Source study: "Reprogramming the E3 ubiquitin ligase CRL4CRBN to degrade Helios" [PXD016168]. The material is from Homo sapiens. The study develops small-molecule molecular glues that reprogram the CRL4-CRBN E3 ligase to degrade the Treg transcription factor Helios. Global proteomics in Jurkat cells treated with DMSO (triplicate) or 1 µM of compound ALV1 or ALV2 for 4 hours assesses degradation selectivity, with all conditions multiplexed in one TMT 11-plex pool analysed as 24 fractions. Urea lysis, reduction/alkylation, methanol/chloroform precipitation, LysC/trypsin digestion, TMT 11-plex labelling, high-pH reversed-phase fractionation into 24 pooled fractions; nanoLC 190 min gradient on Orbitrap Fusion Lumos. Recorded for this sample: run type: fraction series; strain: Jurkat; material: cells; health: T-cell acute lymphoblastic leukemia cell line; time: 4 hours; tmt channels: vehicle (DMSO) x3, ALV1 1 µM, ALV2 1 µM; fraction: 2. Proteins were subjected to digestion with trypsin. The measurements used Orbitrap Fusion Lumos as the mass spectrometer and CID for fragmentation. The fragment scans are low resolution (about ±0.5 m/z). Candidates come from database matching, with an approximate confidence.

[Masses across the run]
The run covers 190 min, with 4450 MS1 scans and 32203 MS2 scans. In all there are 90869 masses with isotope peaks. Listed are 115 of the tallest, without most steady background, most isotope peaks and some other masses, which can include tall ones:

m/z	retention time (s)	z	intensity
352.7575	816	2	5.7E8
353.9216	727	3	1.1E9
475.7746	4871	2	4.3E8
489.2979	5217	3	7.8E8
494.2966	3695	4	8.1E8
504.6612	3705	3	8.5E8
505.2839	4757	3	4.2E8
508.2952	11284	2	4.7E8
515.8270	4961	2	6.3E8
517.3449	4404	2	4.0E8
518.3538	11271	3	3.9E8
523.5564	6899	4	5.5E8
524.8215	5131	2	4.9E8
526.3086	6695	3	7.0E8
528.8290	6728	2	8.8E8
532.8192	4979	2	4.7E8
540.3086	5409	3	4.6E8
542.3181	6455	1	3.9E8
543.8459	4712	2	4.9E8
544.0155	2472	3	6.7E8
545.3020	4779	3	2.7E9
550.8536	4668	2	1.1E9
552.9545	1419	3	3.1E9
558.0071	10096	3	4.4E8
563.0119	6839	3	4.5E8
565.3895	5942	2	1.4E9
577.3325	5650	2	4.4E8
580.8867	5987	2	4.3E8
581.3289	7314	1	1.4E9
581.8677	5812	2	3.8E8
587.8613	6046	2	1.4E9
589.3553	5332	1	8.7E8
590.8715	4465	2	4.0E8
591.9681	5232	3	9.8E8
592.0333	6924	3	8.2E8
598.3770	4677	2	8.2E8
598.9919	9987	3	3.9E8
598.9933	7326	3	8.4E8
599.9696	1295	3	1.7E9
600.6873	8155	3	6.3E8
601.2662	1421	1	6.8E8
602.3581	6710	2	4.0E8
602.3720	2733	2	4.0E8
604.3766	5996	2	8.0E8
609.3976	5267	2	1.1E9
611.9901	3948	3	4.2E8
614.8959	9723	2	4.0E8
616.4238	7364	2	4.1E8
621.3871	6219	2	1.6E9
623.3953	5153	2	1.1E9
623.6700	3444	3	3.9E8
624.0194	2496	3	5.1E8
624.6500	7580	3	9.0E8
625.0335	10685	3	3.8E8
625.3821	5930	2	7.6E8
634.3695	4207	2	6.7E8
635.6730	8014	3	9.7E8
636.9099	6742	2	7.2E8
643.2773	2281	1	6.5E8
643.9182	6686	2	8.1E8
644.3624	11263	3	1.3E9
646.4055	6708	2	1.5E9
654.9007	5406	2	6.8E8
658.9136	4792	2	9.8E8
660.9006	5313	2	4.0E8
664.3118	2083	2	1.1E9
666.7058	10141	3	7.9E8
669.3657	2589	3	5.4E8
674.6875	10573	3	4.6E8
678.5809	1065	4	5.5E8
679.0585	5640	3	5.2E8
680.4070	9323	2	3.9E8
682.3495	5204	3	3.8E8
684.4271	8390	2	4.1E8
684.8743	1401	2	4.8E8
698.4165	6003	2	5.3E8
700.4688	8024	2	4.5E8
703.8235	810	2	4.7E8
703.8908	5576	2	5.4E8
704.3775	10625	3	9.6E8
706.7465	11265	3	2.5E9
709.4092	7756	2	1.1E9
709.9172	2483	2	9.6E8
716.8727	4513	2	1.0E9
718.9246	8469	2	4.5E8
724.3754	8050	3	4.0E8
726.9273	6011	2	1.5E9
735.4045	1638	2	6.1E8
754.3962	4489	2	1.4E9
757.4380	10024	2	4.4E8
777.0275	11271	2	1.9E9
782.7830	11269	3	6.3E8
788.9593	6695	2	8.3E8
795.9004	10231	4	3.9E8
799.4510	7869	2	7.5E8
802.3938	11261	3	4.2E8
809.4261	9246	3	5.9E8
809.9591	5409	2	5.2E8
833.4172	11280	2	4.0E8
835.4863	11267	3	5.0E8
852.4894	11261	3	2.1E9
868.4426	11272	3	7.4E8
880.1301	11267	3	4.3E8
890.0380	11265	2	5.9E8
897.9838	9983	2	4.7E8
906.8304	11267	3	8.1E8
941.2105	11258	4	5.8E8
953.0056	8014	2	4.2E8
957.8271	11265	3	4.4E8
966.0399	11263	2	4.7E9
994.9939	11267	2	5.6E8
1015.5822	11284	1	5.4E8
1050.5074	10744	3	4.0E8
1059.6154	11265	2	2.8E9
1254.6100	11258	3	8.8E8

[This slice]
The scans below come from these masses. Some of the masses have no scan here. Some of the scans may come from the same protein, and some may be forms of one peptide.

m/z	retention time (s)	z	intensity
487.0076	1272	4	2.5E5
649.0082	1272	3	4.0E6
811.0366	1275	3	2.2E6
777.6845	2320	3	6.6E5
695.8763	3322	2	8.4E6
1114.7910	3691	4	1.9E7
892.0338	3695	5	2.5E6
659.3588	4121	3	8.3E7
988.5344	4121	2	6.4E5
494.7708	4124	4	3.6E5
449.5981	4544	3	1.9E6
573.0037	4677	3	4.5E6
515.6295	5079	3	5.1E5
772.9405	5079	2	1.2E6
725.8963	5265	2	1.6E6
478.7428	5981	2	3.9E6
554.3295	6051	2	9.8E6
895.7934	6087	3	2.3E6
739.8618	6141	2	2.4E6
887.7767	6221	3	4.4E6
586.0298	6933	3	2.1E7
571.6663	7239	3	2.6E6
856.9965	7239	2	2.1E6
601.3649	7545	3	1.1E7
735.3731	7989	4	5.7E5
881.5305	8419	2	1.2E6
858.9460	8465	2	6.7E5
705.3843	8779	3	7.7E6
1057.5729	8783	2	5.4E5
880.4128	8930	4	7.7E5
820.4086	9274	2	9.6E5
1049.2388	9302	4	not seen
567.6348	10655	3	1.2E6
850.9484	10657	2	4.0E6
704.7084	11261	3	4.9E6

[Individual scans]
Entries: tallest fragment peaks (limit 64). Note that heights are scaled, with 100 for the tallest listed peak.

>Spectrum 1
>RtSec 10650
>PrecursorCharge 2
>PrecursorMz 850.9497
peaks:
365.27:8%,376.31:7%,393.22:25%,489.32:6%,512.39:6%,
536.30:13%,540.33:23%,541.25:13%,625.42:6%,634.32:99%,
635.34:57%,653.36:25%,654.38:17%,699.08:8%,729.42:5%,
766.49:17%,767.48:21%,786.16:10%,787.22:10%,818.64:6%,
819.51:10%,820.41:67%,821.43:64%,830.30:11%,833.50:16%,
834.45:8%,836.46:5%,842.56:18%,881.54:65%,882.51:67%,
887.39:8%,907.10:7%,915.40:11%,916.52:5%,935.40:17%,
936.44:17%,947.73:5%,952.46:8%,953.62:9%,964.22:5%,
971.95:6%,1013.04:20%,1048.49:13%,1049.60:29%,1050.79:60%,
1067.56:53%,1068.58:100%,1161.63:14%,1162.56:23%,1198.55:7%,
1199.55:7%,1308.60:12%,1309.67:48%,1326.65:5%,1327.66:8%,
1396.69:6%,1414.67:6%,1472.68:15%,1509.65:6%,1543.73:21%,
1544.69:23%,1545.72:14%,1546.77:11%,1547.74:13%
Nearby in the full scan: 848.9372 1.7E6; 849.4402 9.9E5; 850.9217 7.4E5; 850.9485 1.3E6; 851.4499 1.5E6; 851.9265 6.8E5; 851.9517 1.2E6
Possible peptides: {"(tmt)-YFLLDADMQSLR": "99%"}
Annotated peaks:
y5	634.32
y7	820.41
b5	881.54
b7	1067.56
b9-17	1309.67
b7-18	1049.60
b3	653.36
b1	393.22
b2	540.33
b4	766.49
y8	935.40
y10	1161.63
y9	1048.49
y11 or b9-18	1308.60
a1	365.27
b6	952.46
b8	1198.55
b10-17	1396.69
b11-17	1509.65
a2	512.39
a3	625.42
b9	1326.65

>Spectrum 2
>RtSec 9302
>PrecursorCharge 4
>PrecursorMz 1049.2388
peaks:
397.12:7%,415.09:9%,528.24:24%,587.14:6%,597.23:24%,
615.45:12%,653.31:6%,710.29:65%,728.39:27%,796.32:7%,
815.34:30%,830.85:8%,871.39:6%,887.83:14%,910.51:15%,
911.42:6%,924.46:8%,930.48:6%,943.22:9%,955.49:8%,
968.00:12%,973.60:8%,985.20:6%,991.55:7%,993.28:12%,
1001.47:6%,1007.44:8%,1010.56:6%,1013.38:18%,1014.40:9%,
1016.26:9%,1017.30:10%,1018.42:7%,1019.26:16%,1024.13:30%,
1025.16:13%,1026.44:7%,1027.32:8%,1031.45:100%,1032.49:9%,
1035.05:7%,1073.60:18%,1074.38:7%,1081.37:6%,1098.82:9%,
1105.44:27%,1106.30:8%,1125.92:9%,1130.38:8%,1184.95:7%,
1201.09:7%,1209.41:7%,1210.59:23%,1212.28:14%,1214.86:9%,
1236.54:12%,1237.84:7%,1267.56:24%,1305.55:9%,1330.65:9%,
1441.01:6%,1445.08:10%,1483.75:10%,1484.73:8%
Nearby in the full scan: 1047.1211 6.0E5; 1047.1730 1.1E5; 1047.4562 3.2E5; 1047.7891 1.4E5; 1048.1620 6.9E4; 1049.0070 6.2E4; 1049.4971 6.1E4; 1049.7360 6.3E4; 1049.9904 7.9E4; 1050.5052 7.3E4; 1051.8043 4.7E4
Possible peptides: {"(tmt)-GLAPLHWADDDGNPTEQYPLNPNGSPGGVAGIC(cam)SC(cam)DGR": "60%"}
Annotated peaks:
b17(2+)	1024.13
b18(2+)	1105.44
b21(2+)	1267.56
b20(2+)	1210.59
y18(2+)	887.83
y20(2+)	993.28
y28(2+) or b25(2+)	1445.08
y13	1305.55
y8	924.46
y17(2+)	830.85
b13(2+)	796.32

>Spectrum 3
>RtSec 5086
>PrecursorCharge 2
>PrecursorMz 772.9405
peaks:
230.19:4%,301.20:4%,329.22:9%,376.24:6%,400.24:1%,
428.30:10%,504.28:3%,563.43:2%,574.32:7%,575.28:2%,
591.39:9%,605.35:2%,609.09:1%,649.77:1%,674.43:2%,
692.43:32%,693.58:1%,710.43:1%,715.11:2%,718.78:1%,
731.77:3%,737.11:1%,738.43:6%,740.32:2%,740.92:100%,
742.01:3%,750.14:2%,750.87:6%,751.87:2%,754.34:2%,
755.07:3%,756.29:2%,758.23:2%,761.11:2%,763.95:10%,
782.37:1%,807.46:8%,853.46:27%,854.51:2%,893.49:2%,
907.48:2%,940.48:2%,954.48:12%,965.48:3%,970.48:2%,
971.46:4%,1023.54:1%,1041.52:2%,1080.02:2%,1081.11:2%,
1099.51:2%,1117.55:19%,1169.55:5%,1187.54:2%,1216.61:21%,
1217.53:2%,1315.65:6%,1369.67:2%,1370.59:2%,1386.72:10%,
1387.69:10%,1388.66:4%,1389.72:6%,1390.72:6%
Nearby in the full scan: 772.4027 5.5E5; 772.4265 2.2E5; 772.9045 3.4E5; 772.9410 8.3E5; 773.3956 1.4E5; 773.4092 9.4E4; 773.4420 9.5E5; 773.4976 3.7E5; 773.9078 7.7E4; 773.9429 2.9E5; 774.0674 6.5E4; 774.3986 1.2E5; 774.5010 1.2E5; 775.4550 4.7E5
Possible peptides: {"(tmt)-VVYFDSTQK(tmt)": "99%"}
Annotated peaks:
y4	692.43
b5	853.46
y8	1216.61
y7	1117.55
y6	954.48
b2	428.30
parent-18(2+)	763.95
b1	329.22
b3	591.39
y5	807.46
b3-17	574.32
y1	376.24
b4	738.43
b8	1169.55
a1	301.20
y2	504.28
b7	1041.52
y3	605.35
b3-17 isotope	575.28
y8 isotope	1217.53
b6	940.48
b5 isotope	854.51
y4-18	674.43
y4 isotope	693.58
b7-18	1023.54

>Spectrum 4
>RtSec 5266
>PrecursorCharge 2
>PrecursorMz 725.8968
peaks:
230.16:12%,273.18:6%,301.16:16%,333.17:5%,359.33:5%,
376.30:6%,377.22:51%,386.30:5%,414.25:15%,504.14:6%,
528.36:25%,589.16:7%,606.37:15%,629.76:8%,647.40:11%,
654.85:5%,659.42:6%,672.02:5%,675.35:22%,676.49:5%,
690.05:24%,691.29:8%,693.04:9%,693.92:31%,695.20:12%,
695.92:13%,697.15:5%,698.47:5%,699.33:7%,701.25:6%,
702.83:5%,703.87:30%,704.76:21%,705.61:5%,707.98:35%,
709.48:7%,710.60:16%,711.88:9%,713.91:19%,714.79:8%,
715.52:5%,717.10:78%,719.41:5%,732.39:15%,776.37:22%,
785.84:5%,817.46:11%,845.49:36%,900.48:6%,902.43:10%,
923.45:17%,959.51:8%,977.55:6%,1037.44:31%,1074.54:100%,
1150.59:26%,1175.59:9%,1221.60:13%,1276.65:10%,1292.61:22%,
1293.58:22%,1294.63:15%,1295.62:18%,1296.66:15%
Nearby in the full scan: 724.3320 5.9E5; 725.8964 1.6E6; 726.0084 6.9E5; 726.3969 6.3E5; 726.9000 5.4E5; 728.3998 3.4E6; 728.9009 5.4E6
Possible peptides: {"(tmt)-ALNFGIGGDTTR": "99%"}
Annotated peaks:
b9	1074.54
parent-18(2+)	717.10
y3	377.22
b6	845.49
y10	1037.44
y11	1150.59
b3	528.36
b4	675.35
y8	776.37
y9	923.45
b1	301.16
b5	732.39
b2	414.25
y6	606.37
a4	647.40
a6	817.46
b7	902.43
b11	1276.65
b10	1175.59
b8	959.51
y6-17	589.16
a1	273.18
y7-18	701.25
y7	719.41
b5-17	715.52
a2	386.30
b4 isotope	676.49

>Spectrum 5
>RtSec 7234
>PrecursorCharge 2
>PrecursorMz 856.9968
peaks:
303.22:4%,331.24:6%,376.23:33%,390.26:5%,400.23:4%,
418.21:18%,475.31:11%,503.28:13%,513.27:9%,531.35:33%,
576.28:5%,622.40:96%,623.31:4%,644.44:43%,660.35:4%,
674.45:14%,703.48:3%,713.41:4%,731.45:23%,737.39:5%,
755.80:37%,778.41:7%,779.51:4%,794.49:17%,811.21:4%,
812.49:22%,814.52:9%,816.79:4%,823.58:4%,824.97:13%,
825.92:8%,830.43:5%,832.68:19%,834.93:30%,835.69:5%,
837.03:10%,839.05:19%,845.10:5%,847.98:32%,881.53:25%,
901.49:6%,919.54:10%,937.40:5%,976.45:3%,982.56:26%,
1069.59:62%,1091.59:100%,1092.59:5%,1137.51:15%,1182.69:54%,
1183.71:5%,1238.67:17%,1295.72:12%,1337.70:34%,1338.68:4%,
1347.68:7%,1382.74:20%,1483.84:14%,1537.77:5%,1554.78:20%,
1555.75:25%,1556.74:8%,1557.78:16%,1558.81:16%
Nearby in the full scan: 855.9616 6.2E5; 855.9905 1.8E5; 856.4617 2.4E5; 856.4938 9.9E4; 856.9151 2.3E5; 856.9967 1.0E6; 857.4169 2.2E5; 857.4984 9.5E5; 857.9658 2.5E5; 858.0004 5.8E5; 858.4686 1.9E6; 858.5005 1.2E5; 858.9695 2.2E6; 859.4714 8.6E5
Possible peptides: {"(tmt)-TSILSTSGDFVK(tmt)": "99%"}
Annotated peaks:
b9	1091.59
y3	622.40
y8	1069.59
y9	1182.69
b4	644.44
b11	1337.70
b3	531.35
y1	376.23
parent-18(2+)	847.98
y7	982.56
y6	881.53
b5	731.45
y11	1382.74
b2	418.21
b10	1238.67
y5	794.49
a3	503.28
y10	1295.72
y2	475.31
b7	919.54
b6-18	814.52
b3-18	513.27
b1	331.24
b7-18	901.49
b9 isotope	1092.59
y4	737.39
a2	390.26
y9 isotope	1183.71
b2-18	400.23
y3 isotope	623.31
b11 isotope	1338.68
a1	303.22
b5-18	713.41
b8	976.45
a5	703.48

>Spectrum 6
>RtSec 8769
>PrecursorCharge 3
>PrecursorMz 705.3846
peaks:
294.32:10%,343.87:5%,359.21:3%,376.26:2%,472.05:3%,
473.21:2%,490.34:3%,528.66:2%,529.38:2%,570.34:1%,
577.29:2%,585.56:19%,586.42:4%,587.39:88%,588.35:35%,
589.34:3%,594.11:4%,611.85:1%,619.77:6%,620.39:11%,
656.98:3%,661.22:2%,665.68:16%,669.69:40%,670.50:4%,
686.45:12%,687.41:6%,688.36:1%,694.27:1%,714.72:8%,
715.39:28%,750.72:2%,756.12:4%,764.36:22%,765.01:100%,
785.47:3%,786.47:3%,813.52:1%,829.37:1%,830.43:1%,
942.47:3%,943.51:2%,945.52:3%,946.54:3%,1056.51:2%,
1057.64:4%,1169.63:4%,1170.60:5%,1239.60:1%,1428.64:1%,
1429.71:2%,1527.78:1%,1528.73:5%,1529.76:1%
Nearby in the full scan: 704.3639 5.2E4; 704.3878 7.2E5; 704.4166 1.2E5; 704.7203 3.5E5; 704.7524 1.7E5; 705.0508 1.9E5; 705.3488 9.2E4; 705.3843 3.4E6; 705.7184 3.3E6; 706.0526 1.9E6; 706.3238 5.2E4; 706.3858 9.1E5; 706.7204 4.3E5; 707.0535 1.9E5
Possible peptides: {"(tmt)-YYSADINLC(cam)VVPNK(tmt)": "99%"}
Annotated peaks:
y3	587.39
y3 isotope	588.35
b11(2+)	764.36
b8(2+)	585.56
b9(2+)	665.68
y4	686.45
y3(2+)	294.32
b10(2+)	714.72
y4 isotope	687.41
y4(2+)	343.87
b8	1169.63
y5	785.47
b6	942.47
y6	945.52
y2	490.34
y1-17	359.21
y1	376.26
b7	1056.51
b5	829.37
b11	1527.78
b10	1428.64

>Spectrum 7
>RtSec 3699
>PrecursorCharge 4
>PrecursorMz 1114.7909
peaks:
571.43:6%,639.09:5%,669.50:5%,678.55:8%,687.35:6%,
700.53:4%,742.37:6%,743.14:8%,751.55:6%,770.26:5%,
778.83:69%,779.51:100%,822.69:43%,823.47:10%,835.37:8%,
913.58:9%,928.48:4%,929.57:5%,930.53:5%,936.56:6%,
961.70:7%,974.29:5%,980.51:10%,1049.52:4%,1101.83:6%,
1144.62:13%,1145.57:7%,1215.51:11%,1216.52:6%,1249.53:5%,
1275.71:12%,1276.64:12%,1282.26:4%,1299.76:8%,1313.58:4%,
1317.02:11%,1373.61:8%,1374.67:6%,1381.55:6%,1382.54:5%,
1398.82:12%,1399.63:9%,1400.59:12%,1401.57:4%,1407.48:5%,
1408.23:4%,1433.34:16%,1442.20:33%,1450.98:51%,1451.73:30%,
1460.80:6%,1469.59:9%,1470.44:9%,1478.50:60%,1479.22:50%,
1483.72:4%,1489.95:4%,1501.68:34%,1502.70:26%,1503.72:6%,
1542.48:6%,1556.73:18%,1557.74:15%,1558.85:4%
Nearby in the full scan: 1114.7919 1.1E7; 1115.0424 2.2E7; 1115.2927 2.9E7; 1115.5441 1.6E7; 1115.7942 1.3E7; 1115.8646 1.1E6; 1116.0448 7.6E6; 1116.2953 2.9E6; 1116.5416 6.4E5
Possible peptides: {"(tmt)-NVQQDNSEAGTQPQVQTDAQQTSQSPPSPELTSEENK(tmt)": "90%"}
Annotated peaks:
y12(2+)	778.83
y25(2+)	1478.50
b25(2+)	1450.98
y13(2+)	822.69
b12	1501.68
b12 isotope	1502.70
y12	1556.73
y12 isotope	1557.74
y9	1275.71
b9	1215.51
y16(2+)	980.51
y25-18(2+) or y25-17(2+)	1469.59
b15(2+)	913.58
b11	1373.61
y5	835.37
b22(2+)	1299.76
b3	571.43
y26(2+)	1542.48
y6	936.56
b11 isotope	1374.67
b9 isotope	1216.52
y7	1049.52
b12-18	1483.72
b6	928.48

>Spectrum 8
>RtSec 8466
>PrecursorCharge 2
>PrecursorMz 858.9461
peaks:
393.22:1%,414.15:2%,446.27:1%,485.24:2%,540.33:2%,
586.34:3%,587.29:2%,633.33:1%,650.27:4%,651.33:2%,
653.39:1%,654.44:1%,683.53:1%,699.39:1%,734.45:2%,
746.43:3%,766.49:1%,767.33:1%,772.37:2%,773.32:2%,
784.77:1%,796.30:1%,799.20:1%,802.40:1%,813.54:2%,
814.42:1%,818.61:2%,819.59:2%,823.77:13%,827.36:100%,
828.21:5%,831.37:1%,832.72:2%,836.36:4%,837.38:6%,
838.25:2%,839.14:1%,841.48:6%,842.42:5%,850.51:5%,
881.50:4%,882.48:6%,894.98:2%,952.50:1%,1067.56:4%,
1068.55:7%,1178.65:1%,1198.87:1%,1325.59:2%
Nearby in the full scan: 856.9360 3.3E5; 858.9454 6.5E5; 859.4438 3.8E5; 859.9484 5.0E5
Against scan 1, the neutral mass is about 15.99 Da heavier. Recurring here: scan 1's b5 and b7. Shifted by that mass: that scan's y5 to 650.27, y7 to 836.36.
Possible peptides: {"(tmt)-YFLLDADM(ox)QSLR": "90%"}
Annotated peaks:
b5	881.50
y7	836.36
b7	1067.56
y5	650.27

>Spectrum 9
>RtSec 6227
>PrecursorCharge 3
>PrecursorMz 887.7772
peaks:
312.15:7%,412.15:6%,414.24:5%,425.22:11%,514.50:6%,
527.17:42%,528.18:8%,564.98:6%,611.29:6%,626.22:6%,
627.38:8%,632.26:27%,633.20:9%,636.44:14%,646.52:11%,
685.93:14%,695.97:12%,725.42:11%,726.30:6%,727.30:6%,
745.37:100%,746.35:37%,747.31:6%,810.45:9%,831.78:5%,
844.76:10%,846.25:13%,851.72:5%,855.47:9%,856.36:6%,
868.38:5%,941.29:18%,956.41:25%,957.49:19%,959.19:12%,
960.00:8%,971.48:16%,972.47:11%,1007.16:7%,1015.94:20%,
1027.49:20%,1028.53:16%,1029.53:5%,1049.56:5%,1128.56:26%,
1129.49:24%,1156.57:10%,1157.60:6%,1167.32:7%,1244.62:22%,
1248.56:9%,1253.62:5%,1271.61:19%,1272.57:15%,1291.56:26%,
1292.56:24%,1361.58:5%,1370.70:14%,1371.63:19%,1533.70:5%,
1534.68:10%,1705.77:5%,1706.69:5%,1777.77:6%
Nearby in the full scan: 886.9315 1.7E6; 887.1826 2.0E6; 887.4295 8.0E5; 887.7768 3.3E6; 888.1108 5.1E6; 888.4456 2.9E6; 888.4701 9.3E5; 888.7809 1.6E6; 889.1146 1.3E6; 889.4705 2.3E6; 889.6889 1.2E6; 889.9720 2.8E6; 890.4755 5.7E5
Possible peptides: {"(tmt)-VSTDLPEGQDVYTAAC(cam)NSVIHR": "99%"}
Annotated peaks:
b5	745.37
b5 isotope	746.35
b4	632.26
y11	1291.56
y10	1128.56
y8	956.41
y11 isotope	1292.56
y9	1027.49
y18(2+)	1015.94
b10	1271.61
y8 isotope	957.49
b7	971.48
b10 isotope	1272.57
b11(2+)	685.93
b10(2+)	636.44
b11	1370.70
y15(2+)	846.25
y17(2+)	959.19
y12(2+)	695.97
y6	725.42
b7 isotope	972.47
y3	425.22
y11(2+)	646.52
b9	1156.57
b4 isotope	633.20
y2	312.15
y6 isotope	726.30
y5	611.29
b9 isotope	1157.60
y10(2+)	564.98
b14	1705.77
b10-18	1253.62
b12	1533.70
y7-17	868.38
b14 isotope	1706.69

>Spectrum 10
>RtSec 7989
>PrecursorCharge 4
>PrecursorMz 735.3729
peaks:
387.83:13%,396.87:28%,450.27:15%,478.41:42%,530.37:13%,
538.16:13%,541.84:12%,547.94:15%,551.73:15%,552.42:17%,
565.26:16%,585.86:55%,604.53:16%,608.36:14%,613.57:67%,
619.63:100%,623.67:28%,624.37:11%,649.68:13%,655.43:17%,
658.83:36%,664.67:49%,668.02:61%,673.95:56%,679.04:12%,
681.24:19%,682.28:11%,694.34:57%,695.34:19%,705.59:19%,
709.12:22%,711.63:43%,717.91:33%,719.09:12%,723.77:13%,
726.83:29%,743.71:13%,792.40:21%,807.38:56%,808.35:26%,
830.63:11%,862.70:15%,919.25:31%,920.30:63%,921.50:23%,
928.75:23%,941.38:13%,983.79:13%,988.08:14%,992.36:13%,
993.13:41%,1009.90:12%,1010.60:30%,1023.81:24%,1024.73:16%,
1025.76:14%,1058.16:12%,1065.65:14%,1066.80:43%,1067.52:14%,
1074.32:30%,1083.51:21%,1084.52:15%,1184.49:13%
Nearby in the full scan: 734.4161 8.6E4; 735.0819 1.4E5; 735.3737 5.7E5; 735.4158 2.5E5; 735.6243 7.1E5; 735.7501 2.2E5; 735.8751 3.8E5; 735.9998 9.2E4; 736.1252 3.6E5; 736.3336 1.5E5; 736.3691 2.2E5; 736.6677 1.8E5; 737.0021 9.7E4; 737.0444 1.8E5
Possible peptides: {"(tmt)-QPLSHYFINSSHNTYLIEDQFR": "99%"}
Annotated peaks:
b14(3+)	619.63
y7	920.30
y5	694.34
b15(3+)	673.95
y6	807.38
b13(3+)	585.86
b16(2+)	1066.80
b16(3+)	711.63
b6(2+)	478.41
y15(2+)	919.25
y17(2+)	1074.32
b5(2+)	396.87
y6 isotope	808.35
y7 isotope	921.50
b14(2+)	928.75
y8	1083.51
b5	792.40
y5 isotope	695.34
b4	655.43
y4	565.26
y14(2+)	862.70
y3	450.27
b8(2+)	608.36
y16(2+)	992.36
y9	1184.49
b15(2+)	1009.90

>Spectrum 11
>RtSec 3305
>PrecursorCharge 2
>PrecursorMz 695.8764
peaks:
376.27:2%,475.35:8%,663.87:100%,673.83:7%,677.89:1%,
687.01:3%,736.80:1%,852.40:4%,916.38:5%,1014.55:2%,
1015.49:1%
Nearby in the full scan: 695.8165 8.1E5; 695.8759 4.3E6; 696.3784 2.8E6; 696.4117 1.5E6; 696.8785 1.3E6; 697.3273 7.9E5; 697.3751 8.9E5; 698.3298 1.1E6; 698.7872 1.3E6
Possible peptides: {"(tmt)-M(ox)FYNDVK(tmt)": "90%"}
Annotated peaks:
y2	475.35
b5	916.38
parent-18(2+)	687.01
y1	376.27
y6	1014.55
b6	1015.49

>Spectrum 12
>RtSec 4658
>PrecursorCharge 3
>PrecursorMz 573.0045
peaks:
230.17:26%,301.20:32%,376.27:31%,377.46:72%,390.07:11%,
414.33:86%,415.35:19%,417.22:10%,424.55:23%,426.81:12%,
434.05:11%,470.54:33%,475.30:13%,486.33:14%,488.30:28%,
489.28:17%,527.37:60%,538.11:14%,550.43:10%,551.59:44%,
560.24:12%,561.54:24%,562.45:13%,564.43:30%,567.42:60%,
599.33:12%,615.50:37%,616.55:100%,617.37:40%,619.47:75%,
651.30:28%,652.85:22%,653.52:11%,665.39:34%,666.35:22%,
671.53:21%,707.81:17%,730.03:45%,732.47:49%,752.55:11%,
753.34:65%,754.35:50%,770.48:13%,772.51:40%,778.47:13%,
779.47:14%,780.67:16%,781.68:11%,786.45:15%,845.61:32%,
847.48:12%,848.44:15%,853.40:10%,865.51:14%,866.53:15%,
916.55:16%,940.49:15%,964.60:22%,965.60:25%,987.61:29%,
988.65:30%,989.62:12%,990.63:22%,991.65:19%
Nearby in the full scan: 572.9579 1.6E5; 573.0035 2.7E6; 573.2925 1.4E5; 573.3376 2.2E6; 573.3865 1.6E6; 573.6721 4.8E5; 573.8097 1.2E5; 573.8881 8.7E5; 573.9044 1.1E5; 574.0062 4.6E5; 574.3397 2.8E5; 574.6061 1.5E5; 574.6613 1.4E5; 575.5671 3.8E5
Possible peptides: {"(tmt)-ALPPGLSVHQALER": "99%"}
Annotated peaks:
b2	414.33
y6	753.34
b9(2+)	551.59
b10(2+)	615.50
b5	665.39
y8(2+)	470.54
b1	301.20
y4	488.30
y12(2+)	652.85
b8	964.60
b2 isotope	415.35
b7	865.51
b6	778.47
b7-18	847.48
y7(2+)	426.81
y5-17	599.33
y3	417.22

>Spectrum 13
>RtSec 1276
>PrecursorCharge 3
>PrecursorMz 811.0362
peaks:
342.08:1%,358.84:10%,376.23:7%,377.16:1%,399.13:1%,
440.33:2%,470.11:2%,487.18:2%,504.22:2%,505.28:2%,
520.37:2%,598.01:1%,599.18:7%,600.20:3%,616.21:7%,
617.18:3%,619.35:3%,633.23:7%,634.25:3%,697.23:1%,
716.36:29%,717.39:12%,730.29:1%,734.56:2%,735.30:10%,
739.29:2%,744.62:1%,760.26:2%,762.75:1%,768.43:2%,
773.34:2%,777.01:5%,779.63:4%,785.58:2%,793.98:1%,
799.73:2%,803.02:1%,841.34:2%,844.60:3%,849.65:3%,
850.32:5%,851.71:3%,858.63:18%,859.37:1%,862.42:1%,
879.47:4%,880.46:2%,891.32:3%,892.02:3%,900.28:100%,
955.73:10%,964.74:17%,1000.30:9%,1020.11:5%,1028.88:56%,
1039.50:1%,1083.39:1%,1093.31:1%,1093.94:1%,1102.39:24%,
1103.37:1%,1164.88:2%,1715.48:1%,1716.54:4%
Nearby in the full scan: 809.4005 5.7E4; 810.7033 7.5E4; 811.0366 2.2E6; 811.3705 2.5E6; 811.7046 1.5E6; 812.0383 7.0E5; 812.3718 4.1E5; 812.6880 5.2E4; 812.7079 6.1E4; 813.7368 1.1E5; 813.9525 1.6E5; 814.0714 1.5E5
Possible peptides: {"NNFGAEPPHQNGEC(cam)YPNEK(tmt)": "99%"}
Annotated peaks:
y13(2+)	900.28
b18(2+) or y16(2+)	1028.88
y4	716.36
y17(2+)	1102.39
b15(2+)	858.63
y14(2+)	964.74
y4 isotope	717.39
y17(3+)	735.30
y4(2+)	358.84
y15(2+)	1000.30
b6-17	616.21
b6	633.23
b14(2+)	777.01
y5	879.47
b6-17 isotope	617.18
b6 isotope	634.25
y3	619.35
y12(2+)	851.71
y5(2+)	440.33
b5-17	487.18
y2	505.28
b5	504.22
y5 isotope	880.46
y6	1039.50
b7	730.29

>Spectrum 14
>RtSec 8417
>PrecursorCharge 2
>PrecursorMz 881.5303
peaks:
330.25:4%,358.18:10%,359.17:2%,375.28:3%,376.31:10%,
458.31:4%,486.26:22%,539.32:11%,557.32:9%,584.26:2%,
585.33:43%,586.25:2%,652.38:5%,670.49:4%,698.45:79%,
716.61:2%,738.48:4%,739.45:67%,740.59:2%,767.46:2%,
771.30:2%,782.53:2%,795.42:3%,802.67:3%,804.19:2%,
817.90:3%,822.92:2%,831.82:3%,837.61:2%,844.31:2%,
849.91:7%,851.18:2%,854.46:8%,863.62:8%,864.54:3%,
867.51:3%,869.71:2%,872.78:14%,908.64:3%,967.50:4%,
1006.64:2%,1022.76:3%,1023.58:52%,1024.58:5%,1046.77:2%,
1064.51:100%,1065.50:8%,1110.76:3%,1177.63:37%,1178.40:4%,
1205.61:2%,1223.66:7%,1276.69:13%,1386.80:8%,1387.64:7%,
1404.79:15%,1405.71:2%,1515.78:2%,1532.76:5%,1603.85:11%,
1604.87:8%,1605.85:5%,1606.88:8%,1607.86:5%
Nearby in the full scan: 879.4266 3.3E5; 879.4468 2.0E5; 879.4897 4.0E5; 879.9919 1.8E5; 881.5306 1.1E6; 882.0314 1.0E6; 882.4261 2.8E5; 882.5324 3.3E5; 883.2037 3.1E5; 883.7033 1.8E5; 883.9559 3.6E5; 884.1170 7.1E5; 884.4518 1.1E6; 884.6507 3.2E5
Possible peptides: {"(tmt)-QQVLPLDSIYK(tmt)": "99%"}
Annotated peaks:
y7	1064.51
b4	698.45
y4	739.45
b7	1023.58
b3	585.33
y8	1177.63
b2	486.26
y10	1404.79
parent-18(2+)	872.78
y9	1276.69
y2	539.32
b1	358.18
y1	376.31
a3	557.32
y5	854.46
y7 isotope	1065.50
b10	1386.80
b10 isotope	1387.64
b9	1223.66
y3	652.38
b7 isotope	1024.58
y6	967.50
a4	670.49
a1	330.25
a2	458.31
b6	908.64
b8	1110.76
b5	795.42
b3 isotope	586.25
b7-17	1006.64
y4 isotope	740.59
y10 isotope	1405.71

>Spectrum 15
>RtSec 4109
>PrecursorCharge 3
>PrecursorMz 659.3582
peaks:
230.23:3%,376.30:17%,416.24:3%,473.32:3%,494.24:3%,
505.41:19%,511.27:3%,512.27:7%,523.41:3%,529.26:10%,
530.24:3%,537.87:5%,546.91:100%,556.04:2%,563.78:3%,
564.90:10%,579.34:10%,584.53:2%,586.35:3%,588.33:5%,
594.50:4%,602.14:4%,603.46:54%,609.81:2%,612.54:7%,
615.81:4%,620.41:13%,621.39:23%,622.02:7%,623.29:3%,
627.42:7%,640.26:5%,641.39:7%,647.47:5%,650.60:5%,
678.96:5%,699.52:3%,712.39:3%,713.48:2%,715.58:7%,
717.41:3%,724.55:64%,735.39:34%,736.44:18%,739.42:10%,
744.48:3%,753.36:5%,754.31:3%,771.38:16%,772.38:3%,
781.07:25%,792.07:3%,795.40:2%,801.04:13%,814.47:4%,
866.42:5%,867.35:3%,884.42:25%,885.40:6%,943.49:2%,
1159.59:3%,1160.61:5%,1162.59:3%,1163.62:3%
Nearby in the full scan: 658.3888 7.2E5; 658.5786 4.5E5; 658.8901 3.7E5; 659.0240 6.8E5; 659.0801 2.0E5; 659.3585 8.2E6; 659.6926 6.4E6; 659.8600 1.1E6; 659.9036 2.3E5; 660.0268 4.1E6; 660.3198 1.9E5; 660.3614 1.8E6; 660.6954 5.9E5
Possible peptides: {"GDDQLELIK(tmt)DDEK(tmt)": "99%"}
Annotated peaks:
y5(2+)	546.91
y8(2+)	724.55
y6(2+)	603.46
y4	735.39
y9(2+)	781.07
b8	884.42
b9(2+)	621.39
y2	505.41
y1	376.30
b7	771.38
y3	620.41
b12(2+)	801.04
b5	529.26
b5-17	512.27
b8 isotope	885.40
b7-18	753.36
b10(2+)	678.96
b8-18	866.42
b6-18	640.26
b5 isotope	530.24
b8-18 isotope	867.35
b5-18	511.27
b4	416.24
b7 isotope	772.38
y4-18	717.41

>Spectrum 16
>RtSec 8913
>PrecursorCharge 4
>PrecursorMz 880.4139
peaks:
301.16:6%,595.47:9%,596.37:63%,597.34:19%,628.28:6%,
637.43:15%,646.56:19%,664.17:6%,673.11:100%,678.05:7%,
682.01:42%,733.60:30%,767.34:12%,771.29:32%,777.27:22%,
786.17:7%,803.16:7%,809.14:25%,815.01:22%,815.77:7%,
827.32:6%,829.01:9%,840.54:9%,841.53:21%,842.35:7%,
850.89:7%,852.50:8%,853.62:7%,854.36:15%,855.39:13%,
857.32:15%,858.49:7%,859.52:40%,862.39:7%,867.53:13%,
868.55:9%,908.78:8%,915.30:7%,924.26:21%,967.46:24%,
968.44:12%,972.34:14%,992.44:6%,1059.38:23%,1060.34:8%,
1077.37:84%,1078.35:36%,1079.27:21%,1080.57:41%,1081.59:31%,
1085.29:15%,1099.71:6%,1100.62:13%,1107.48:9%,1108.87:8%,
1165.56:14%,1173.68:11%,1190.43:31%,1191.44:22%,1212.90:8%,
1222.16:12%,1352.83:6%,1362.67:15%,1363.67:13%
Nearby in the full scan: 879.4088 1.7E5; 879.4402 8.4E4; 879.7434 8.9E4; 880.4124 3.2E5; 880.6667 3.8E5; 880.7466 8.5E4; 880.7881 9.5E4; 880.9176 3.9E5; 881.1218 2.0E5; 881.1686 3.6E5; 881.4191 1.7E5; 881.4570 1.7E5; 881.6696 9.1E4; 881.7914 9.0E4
Possible peptides: {"(tmt)-APPTPPPSTDTAPQPDSSLEILPEEEDEGADS": "60%"}
Annotated peaks:
y10	1077.37
b4	596.37
b12(2+)	682.01
a7	859.52
y10 isotope	1078.35
y11	1190.43
y10-18	1059.38
y11 isotope	1191.44
b11(2+)	646.56
b4 isotope	597.34
b12	1362.67
b21(2+)	1165.56
b12 isotope	1363.67
b22-18(2+)	1212.90
y10-18 isotope	1060.34
b20(2+)	1108.87
b20-18(2+)	1099.71
b1	301.16

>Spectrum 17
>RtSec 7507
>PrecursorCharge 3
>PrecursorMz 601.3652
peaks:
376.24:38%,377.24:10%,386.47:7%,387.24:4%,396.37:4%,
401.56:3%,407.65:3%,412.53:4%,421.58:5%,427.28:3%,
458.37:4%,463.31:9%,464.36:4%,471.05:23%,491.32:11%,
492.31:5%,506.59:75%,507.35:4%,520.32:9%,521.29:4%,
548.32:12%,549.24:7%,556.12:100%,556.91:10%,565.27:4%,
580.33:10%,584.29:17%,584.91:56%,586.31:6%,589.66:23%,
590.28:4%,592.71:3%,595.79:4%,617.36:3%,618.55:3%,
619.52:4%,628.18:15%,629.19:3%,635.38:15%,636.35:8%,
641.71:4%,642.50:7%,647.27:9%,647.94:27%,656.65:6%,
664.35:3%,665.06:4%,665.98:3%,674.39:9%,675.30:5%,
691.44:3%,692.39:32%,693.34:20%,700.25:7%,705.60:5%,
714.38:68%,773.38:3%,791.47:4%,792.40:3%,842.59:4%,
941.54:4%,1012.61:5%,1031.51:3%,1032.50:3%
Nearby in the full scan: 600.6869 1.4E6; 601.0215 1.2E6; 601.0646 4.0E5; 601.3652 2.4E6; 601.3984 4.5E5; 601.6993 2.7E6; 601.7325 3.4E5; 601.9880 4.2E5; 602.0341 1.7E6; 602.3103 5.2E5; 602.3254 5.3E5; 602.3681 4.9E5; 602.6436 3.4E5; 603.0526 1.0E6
Possible peptides: {"(tmt)-VLQATVVAVGSGS(fo)K(tmt)": "35%", "(tmt)-VLQATVVAVGS(fo)GSK(tmt)": "5%"}
Localization is not certain.
Annotated peaks (top candidate):
b9(2+)	556.12
b8(2+)	506.59
b13(2+)	714.38
y1	376.24
y5	692.39
b7(2+)	471.05
b10(2+)	584.29
y4	635.38
b11(2+)	628.18
y3	548.32
y2	491.32
y1 isotope	377.24
y5-18	674.39
y6	791.47

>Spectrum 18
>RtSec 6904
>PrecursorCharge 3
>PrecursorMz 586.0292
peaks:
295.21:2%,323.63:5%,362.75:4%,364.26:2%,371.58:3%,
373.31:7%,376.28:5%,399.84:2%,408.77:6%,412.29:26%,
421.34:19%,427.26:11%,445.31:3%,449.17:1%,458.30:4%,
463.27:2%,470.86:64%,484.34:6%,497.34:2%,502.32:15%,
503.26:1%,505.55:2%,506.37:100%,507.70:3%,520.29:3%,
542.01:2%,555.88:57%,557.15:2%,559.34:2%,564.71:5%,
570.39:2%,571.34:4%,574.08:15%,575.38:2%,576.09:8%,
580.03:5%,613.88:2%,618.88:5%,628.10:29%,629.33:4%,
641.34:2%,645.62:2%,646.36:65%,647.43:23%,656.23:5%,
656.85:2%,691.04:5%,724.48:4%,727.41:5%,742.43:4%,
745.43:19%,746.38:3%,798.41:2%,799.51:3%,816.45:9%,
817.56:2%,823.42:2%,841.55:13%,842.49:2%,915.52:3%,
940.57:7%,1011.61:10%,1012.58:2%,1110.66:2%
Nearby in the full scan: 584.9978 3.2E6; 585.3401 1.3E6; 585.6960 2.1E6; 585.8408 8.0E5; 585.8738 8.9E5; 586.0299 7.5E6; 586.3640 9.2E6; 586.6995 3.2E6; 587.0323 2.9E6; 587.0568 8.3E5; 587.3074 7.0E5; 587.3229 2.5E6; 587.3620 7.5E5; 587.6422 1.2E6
Possible peptides: unidentified

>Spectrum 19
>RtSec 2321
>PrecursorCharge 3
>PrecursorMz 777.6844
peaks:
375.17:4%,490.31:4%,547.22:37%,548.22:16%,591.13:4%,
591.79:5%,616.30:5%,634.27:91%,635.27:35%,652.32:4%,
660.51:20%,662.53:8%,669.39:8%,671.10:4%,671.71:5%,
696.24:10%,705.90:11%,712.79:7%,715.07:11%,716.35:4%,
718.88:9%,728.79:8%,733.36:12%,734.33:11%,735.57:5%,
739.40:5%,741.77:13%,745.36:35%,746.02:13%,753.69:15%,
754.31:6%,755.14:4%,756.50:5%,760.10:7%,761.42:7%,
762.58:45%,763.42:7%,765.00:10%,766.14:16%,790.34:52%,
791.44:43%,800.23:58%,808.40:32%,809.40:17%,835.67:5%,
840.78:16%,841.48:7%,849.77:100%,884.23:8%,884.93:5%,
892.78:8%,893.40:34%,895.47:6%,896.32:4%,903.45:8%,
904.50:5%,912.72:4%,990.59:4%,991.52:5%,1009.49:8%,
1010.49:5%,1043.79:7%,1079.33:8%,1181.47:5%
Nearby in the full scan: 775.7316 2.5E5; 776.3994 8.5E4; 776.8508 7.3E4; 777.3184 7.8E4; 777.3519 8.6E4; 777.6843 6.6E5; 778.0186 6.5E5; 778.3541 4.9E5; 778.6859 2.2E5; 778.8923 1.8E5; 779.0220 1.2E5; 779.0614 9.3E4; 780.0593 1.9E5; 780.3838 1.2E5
Possible peptides: {"(tmt)-YDSGGVSNGDC(cam)SLGVSGDEAR": "99%"}
Annotated peaks:
b15(2+)	849.77
y6	634.27
b14(2+)	800.23
y8	790.34
y15(2+)	762.58
y5	547.22
y6 isotope	635.27
b6	808.40
b6 isotope	809.40
y5 isotope	548.22
y7	733.36
b12-18(2+)	705.90
b12(2+)	715.07
y14(2+)	718.88
y9	903.45
b8	1009.49
b20(2+)	1079.33
b16(2+)	892.78
b7	895.47
b8 isotope	1010.49
b10	1181.47
y9 isotope	904.50
y6-18	616.30
b8-18	991.52
b4	652.32
b7 isotope	896.32
y7-17	716.35
y10	990.59
y3	375.17

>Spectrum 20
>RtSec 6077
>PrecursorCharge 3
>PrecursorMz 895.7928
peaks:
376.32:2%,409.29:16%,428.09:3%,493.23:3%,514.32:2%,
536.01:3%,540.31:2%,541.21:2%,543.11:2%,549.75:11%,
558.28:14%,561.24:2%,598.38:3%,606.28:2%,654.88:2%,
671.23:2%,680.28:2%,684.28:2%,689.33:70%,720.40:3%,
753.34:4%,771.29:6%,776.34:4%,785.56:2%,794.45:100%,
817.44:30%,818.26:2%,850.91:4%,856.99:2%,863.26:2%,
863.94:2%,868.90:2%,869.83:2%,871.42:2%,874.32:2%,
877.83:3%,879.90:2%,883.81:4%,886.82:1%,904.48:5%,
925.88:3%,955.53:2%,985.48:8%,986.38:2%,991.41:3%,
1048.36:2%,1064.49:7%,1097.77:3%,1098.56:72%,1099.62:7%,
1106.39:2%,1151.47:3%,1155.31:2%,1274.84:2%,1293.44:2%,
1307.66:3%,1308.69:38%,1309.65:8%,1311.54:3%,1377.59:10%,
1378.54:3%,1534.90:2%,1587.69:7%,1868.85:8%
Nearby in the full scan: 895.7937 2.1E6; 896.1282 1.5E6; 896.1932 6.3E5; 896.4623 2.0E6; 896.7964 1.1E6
Possible peptides: {"(tmt)-QTVPSENIPLPEC(cam)SSPPSC(cam)K(tmt)": "99%"}
Annotated peaks:
y12(2+)	794.45
b8	1098.56
y10(2+)	689.33
b10	1308.69
y5	817.44
y5(2+)	409.29
b3	558.28
b8(2+)	549.75
y10	1377.59
b15	1868.85
b10 isotope	1309.65
b7	985.48
b8 isotope	1099.62
y17(2+)	1064.49
y12	1587.69
y6	904.48
y13(2+)	850.91
y8	1151.47
y4	720.40
y10 isotope	1378.54
y7	991.41
b15-18(2+)	925.88
y5 isotope	818.26
b7 isotope	986.38
b3-18	540.31
y10-18(2+)	680.28
b6	871.42
y1	376.32

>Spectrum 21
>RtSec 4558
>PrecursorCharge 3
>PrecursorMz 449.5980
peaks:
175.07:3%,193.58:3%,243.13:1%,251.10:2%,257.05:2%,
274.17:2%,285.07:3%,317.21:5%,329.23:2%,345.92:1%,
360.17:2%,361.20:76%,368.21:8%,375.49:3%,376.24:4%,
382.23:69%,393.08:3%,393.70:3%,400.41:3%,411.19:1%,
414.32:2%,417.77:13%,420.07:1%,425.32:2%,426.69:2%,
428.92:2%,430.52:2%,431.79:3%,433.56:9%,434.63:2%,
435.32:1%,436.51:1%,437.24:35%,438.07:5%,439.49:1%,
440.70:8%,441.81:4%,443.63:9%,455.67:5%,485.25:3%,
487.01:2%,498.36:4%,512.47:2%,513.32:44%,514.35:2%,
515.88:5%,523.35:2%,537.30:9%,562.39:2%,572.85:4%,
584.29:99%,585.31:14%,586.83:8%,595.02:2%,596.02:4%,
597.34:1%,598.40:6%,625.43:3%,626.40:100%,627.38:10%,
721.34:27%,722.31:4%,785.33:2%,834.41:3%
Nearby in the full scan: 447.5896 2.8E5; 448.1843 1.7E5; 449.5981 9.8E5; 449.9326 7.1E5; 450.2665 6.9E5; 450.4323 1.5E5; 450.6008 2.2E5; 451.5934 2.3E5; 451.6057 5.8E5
Possible peptides: {"(tmt)-SPVLHFYVR": "99%"}
Annotated peaks:
b4	626.40
y4	584.29
y5(2+)	361.20
b5(2+)	382.23
b3	513.32
y3	437.24
y5	721.34
y4 isotope	585.31
y6(2+)	417.77
b4 isotope	627.38
b7(2+)	537.30
parent-18(3+)	443.63
b8(2+)	586.83
y3 isotope	438.07
y8(2+)	515.88
b6(2+)	455.67
b1	317.21
y5 isotope	722.31
y1	175.07
a3	485.25
y6	834.41
y2	274.17
b3 isotope	514.35

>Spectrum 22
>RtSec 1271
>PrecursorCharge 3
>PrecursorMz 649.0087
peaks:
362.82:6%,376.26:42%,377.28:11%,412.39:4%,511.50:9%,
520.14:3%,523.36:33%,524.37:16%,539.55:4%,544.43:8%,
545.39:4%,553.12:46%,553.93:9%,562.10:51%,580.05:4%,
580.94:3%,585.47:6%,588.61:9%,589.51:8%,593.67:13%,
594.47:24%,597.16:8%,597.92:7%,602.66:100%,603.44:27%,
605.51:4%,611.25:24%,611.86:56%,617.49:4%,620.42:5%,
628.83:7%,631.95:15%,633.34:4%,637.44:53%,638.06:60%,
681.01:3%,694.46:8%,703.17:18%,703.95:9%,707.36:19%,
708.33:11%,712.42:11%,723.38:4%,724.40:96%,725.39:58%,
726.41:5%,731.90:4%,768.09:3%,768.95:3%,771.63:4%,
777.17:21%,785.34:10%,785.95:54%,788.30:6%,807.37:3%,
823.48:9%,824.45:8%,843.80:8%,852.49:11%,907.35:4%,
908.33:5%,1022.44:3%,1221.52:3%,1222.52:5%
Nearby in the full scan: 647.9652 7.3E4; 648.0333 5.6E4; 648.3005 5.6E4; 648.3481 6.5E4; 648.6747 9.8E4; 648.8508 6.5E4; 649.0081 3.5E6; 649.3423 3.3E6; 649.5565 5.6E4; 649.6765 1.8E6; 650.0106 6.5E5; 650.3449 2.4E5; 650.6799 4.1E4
Possible peptides: {"NQQITHANNTVSNFK(tmt)": "99%"}
Annotated peaks:
y4	724.40
y4 isotope	725.39
y3	637.44
b10(2+)	562.10
y1	376.26
y2	523.36
b11(2+) or y14(3+)	611.25
y4-17	707.36
y1 isotope	377.28
y4-17 isotope	708.33
b14(2+)	785.34
y5	823.48
a6	694.46
b5	585.47
y4(2+)	362.82
y3-17	620.42
y5(2+)	412.39
y10(2+)	681.01
b11	1221.52

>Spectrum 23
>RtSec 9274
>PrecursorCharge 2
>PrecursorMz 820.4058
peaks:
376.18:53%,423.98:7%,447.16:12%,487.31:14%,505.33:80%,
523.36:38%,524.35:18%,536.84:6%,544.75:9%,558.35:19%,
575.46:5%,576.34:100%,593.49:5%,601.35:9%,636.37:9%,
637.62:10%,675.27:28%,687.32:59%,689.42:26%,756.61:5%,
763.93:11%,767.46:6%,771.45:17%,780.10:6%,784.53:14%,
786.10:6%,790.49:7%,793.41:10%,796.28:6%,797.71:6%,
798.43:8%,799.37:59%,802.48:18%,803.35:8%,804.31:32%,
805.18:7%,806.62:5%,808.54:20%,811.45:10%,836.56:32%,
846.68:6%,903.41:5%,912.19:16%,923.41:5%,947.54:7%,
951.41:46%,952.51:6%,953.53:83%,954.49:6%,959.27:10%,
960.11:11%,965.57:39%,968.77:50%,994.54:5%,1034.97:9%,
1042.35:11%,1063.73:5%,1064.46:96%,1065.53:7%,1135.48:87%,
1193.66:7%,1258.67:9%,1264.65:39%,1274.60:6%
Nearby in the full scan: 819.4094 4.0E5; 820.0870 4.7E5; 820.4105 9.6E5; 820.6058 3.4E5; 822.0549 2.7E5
Possible peptides: {"(ac)-M(ox)DAAEVEFLAEK(tmt)": "99%"}
Annotated peaks:
y3	576.34
b9	1064.46
b10	1135.48
y2	505.33
y1 or b3	376.18
b8	951.41
y9	1264.65
y6	965.57
b7	804.31
y5	836.56
b6	675.27
y4	689.42
y3-18	558.35
y2-18	487.31
b4	447.16
parent-18(2+)	811.45
y8	1193.66
y6-18	947.54
b9 isotope	1065.53
b7 isotope	805.18
b8 isotope	952.51
a8	923.41

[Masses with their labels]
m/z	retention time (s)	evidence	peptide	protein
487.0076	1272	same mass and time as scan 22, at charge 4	NQQITHANNTVSNFK(tmt)	HSPH1
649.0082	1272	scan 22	NQQITHANNTVSNFK(tmt)	HSPH1
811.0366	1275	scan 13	NNFGAEPPHQNGEC(cam)YPNEK(tmt)	HSPH1
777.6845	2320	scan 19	(tmt)-YDSGGVSNGDC(cam)SLGVSGDEAR	PLCL2
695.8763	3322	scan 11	(tmt)-M(ox)FYNDVK(tmt)	SMCHD1
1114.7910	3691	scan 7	(tmt)-NVQQDNSEAGTQPQVQTDAQQTSQSPPSPELTSEENK(tmt)	HSPH1
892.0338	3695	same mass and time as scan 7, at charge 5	(tmt)-NVQQDNSEAGTQPQVQTDAQQTSQSPPSPELTSEENK(tmt)	HSPH1
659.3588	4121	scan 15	GDDQLELIK(tmt)DDEK(tmt)	HNRNPC (or a close relative)
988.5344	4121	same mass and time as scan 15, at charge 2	GDDQLELIK(tmt)DDEK(tmt)	HNRNPC (or a close relative)
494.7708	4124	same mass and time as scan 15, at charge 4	GDDQLELIK(tmt)DDEK(tmt)	HNRNPC (or a close relative)
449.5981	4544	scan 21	(tmt)-SPVLHFYVR	PFAS
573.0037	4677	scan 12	(tmt)-ALPPGLSVHQALER	PFAS
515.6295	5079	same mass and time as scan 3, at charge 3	(tmt)-VVYFDSTQK(tmt)	AAGAB
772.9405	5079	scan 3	(tmt)-VVYFDSTQK(tmt)	AAGAB
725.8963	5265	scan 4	(tmt)-ALNFGIGGDTTR	PAFAH1B2
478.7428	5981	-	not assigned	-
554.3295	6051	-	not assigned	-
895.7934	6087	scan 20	(tmt)-QTVPSENIPLPEC(cam)SSPPSC(cam)K(tmt)	BARD1
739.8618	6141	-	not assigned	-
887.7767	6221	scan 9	(tmt)-VSTDLPEGQDVYTAAC(cam)NSVIHR	HERC1
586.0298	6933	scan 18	not assigned	-
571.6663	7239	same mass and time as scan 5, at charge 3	(tmt)-TSILSTSGDFVK(tmt)	BARD1
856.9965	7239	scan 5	(tmt)-TSILSTSGDFVK(tmt)	BARD1
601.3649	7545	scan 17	(tmt)-VLQATVVAVGSGS(fo)K(tmt) (only a guess)	HSPE1, if the peptide is right
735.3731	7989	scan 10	(tmt)-QPLSHYFINSSHNTYLIEDQFR	PLCL2
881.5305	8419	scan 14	(tmt)-QQVLPLDSIYK(tmt)	SMCHD1
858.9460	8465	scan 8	(tmt)-YFLLDADM(ox)QSLR	PLCL2
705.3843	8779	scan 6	(tmt)-YYSADINLC(cam)VVPNK(tmt)	AAGAB
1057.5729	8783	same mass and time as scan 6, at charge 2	(tmt)-YYSADINLC(cam)VVPNK(tmt)	AAGAB
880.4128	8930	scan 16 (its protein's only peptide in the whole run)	(tmt)-APPTPPPSTDTAPQPDSSLEILPEEEDEGADS (uncertain)	TBC1D17, if the peptide is right (rests on one peptide)
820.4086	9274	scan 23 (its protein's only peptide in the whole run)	(ac)-M(ox)DAAEVEFLAEK(tmt)	GINS2 (rests on one peptide)
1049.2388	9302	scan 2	(tmt)-GLAPLHWADDDGNPTEQYPLNPNGSPGGVAGIC(cam)SC(cam)DGR (uncertain)	PFAS, if the peptide is right
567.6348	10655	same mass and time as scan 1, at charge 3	(tmt)-YFLLDADMQSLR	PLCL2
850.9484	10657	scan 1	(tmt)-YFLLDADMQSLR	PLCL2
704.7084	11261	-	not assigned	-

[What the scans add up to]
- Scans 1, 8, 10 and 19: 3 peptides of Inactive phospholipase C-like protein 2 (PLCL2, Q9UPR0). These scans cover residues 49-69, 162-173 and 430-451 of its 1127 residues.
- Scans 3 and 6: 2 peptides of Alpha- and gamma-adaptin-binding protein p34 (AAGAB, Q6PD74). These scans cover residues 53-66 and 81-89 of its 315 residues.
- Scans 5 and 20: 2 peptides of BRCA1-associated RING domain protein 1 (BARD1, Q99728). These scans cover residues 338-369 of its 777 residues.
- Scans 7, 13 and 22: 3 peptides of Heat shock protein 105 kDa (HSPH1, Q92598). These scans cover residues 54-68, 530-566 and 832-850 of its 858 residues.
- Scans 11 and 14: 2 peptides of Structural maintenance of chromosomes flexible hinge domain-containing protein 1 (SMCHD1, A6NHR9). These scans cover residues 1612-1618 and 1771-1781 of its 2005 residues.
- Scans 12 and 21: 2 peptides of Phosphoribosylformylglycinamidine synthase (PFAS, O15067). These scans cover residues 2-10 and 654-667 of its 1338 residues. Scan 2 may belong here too.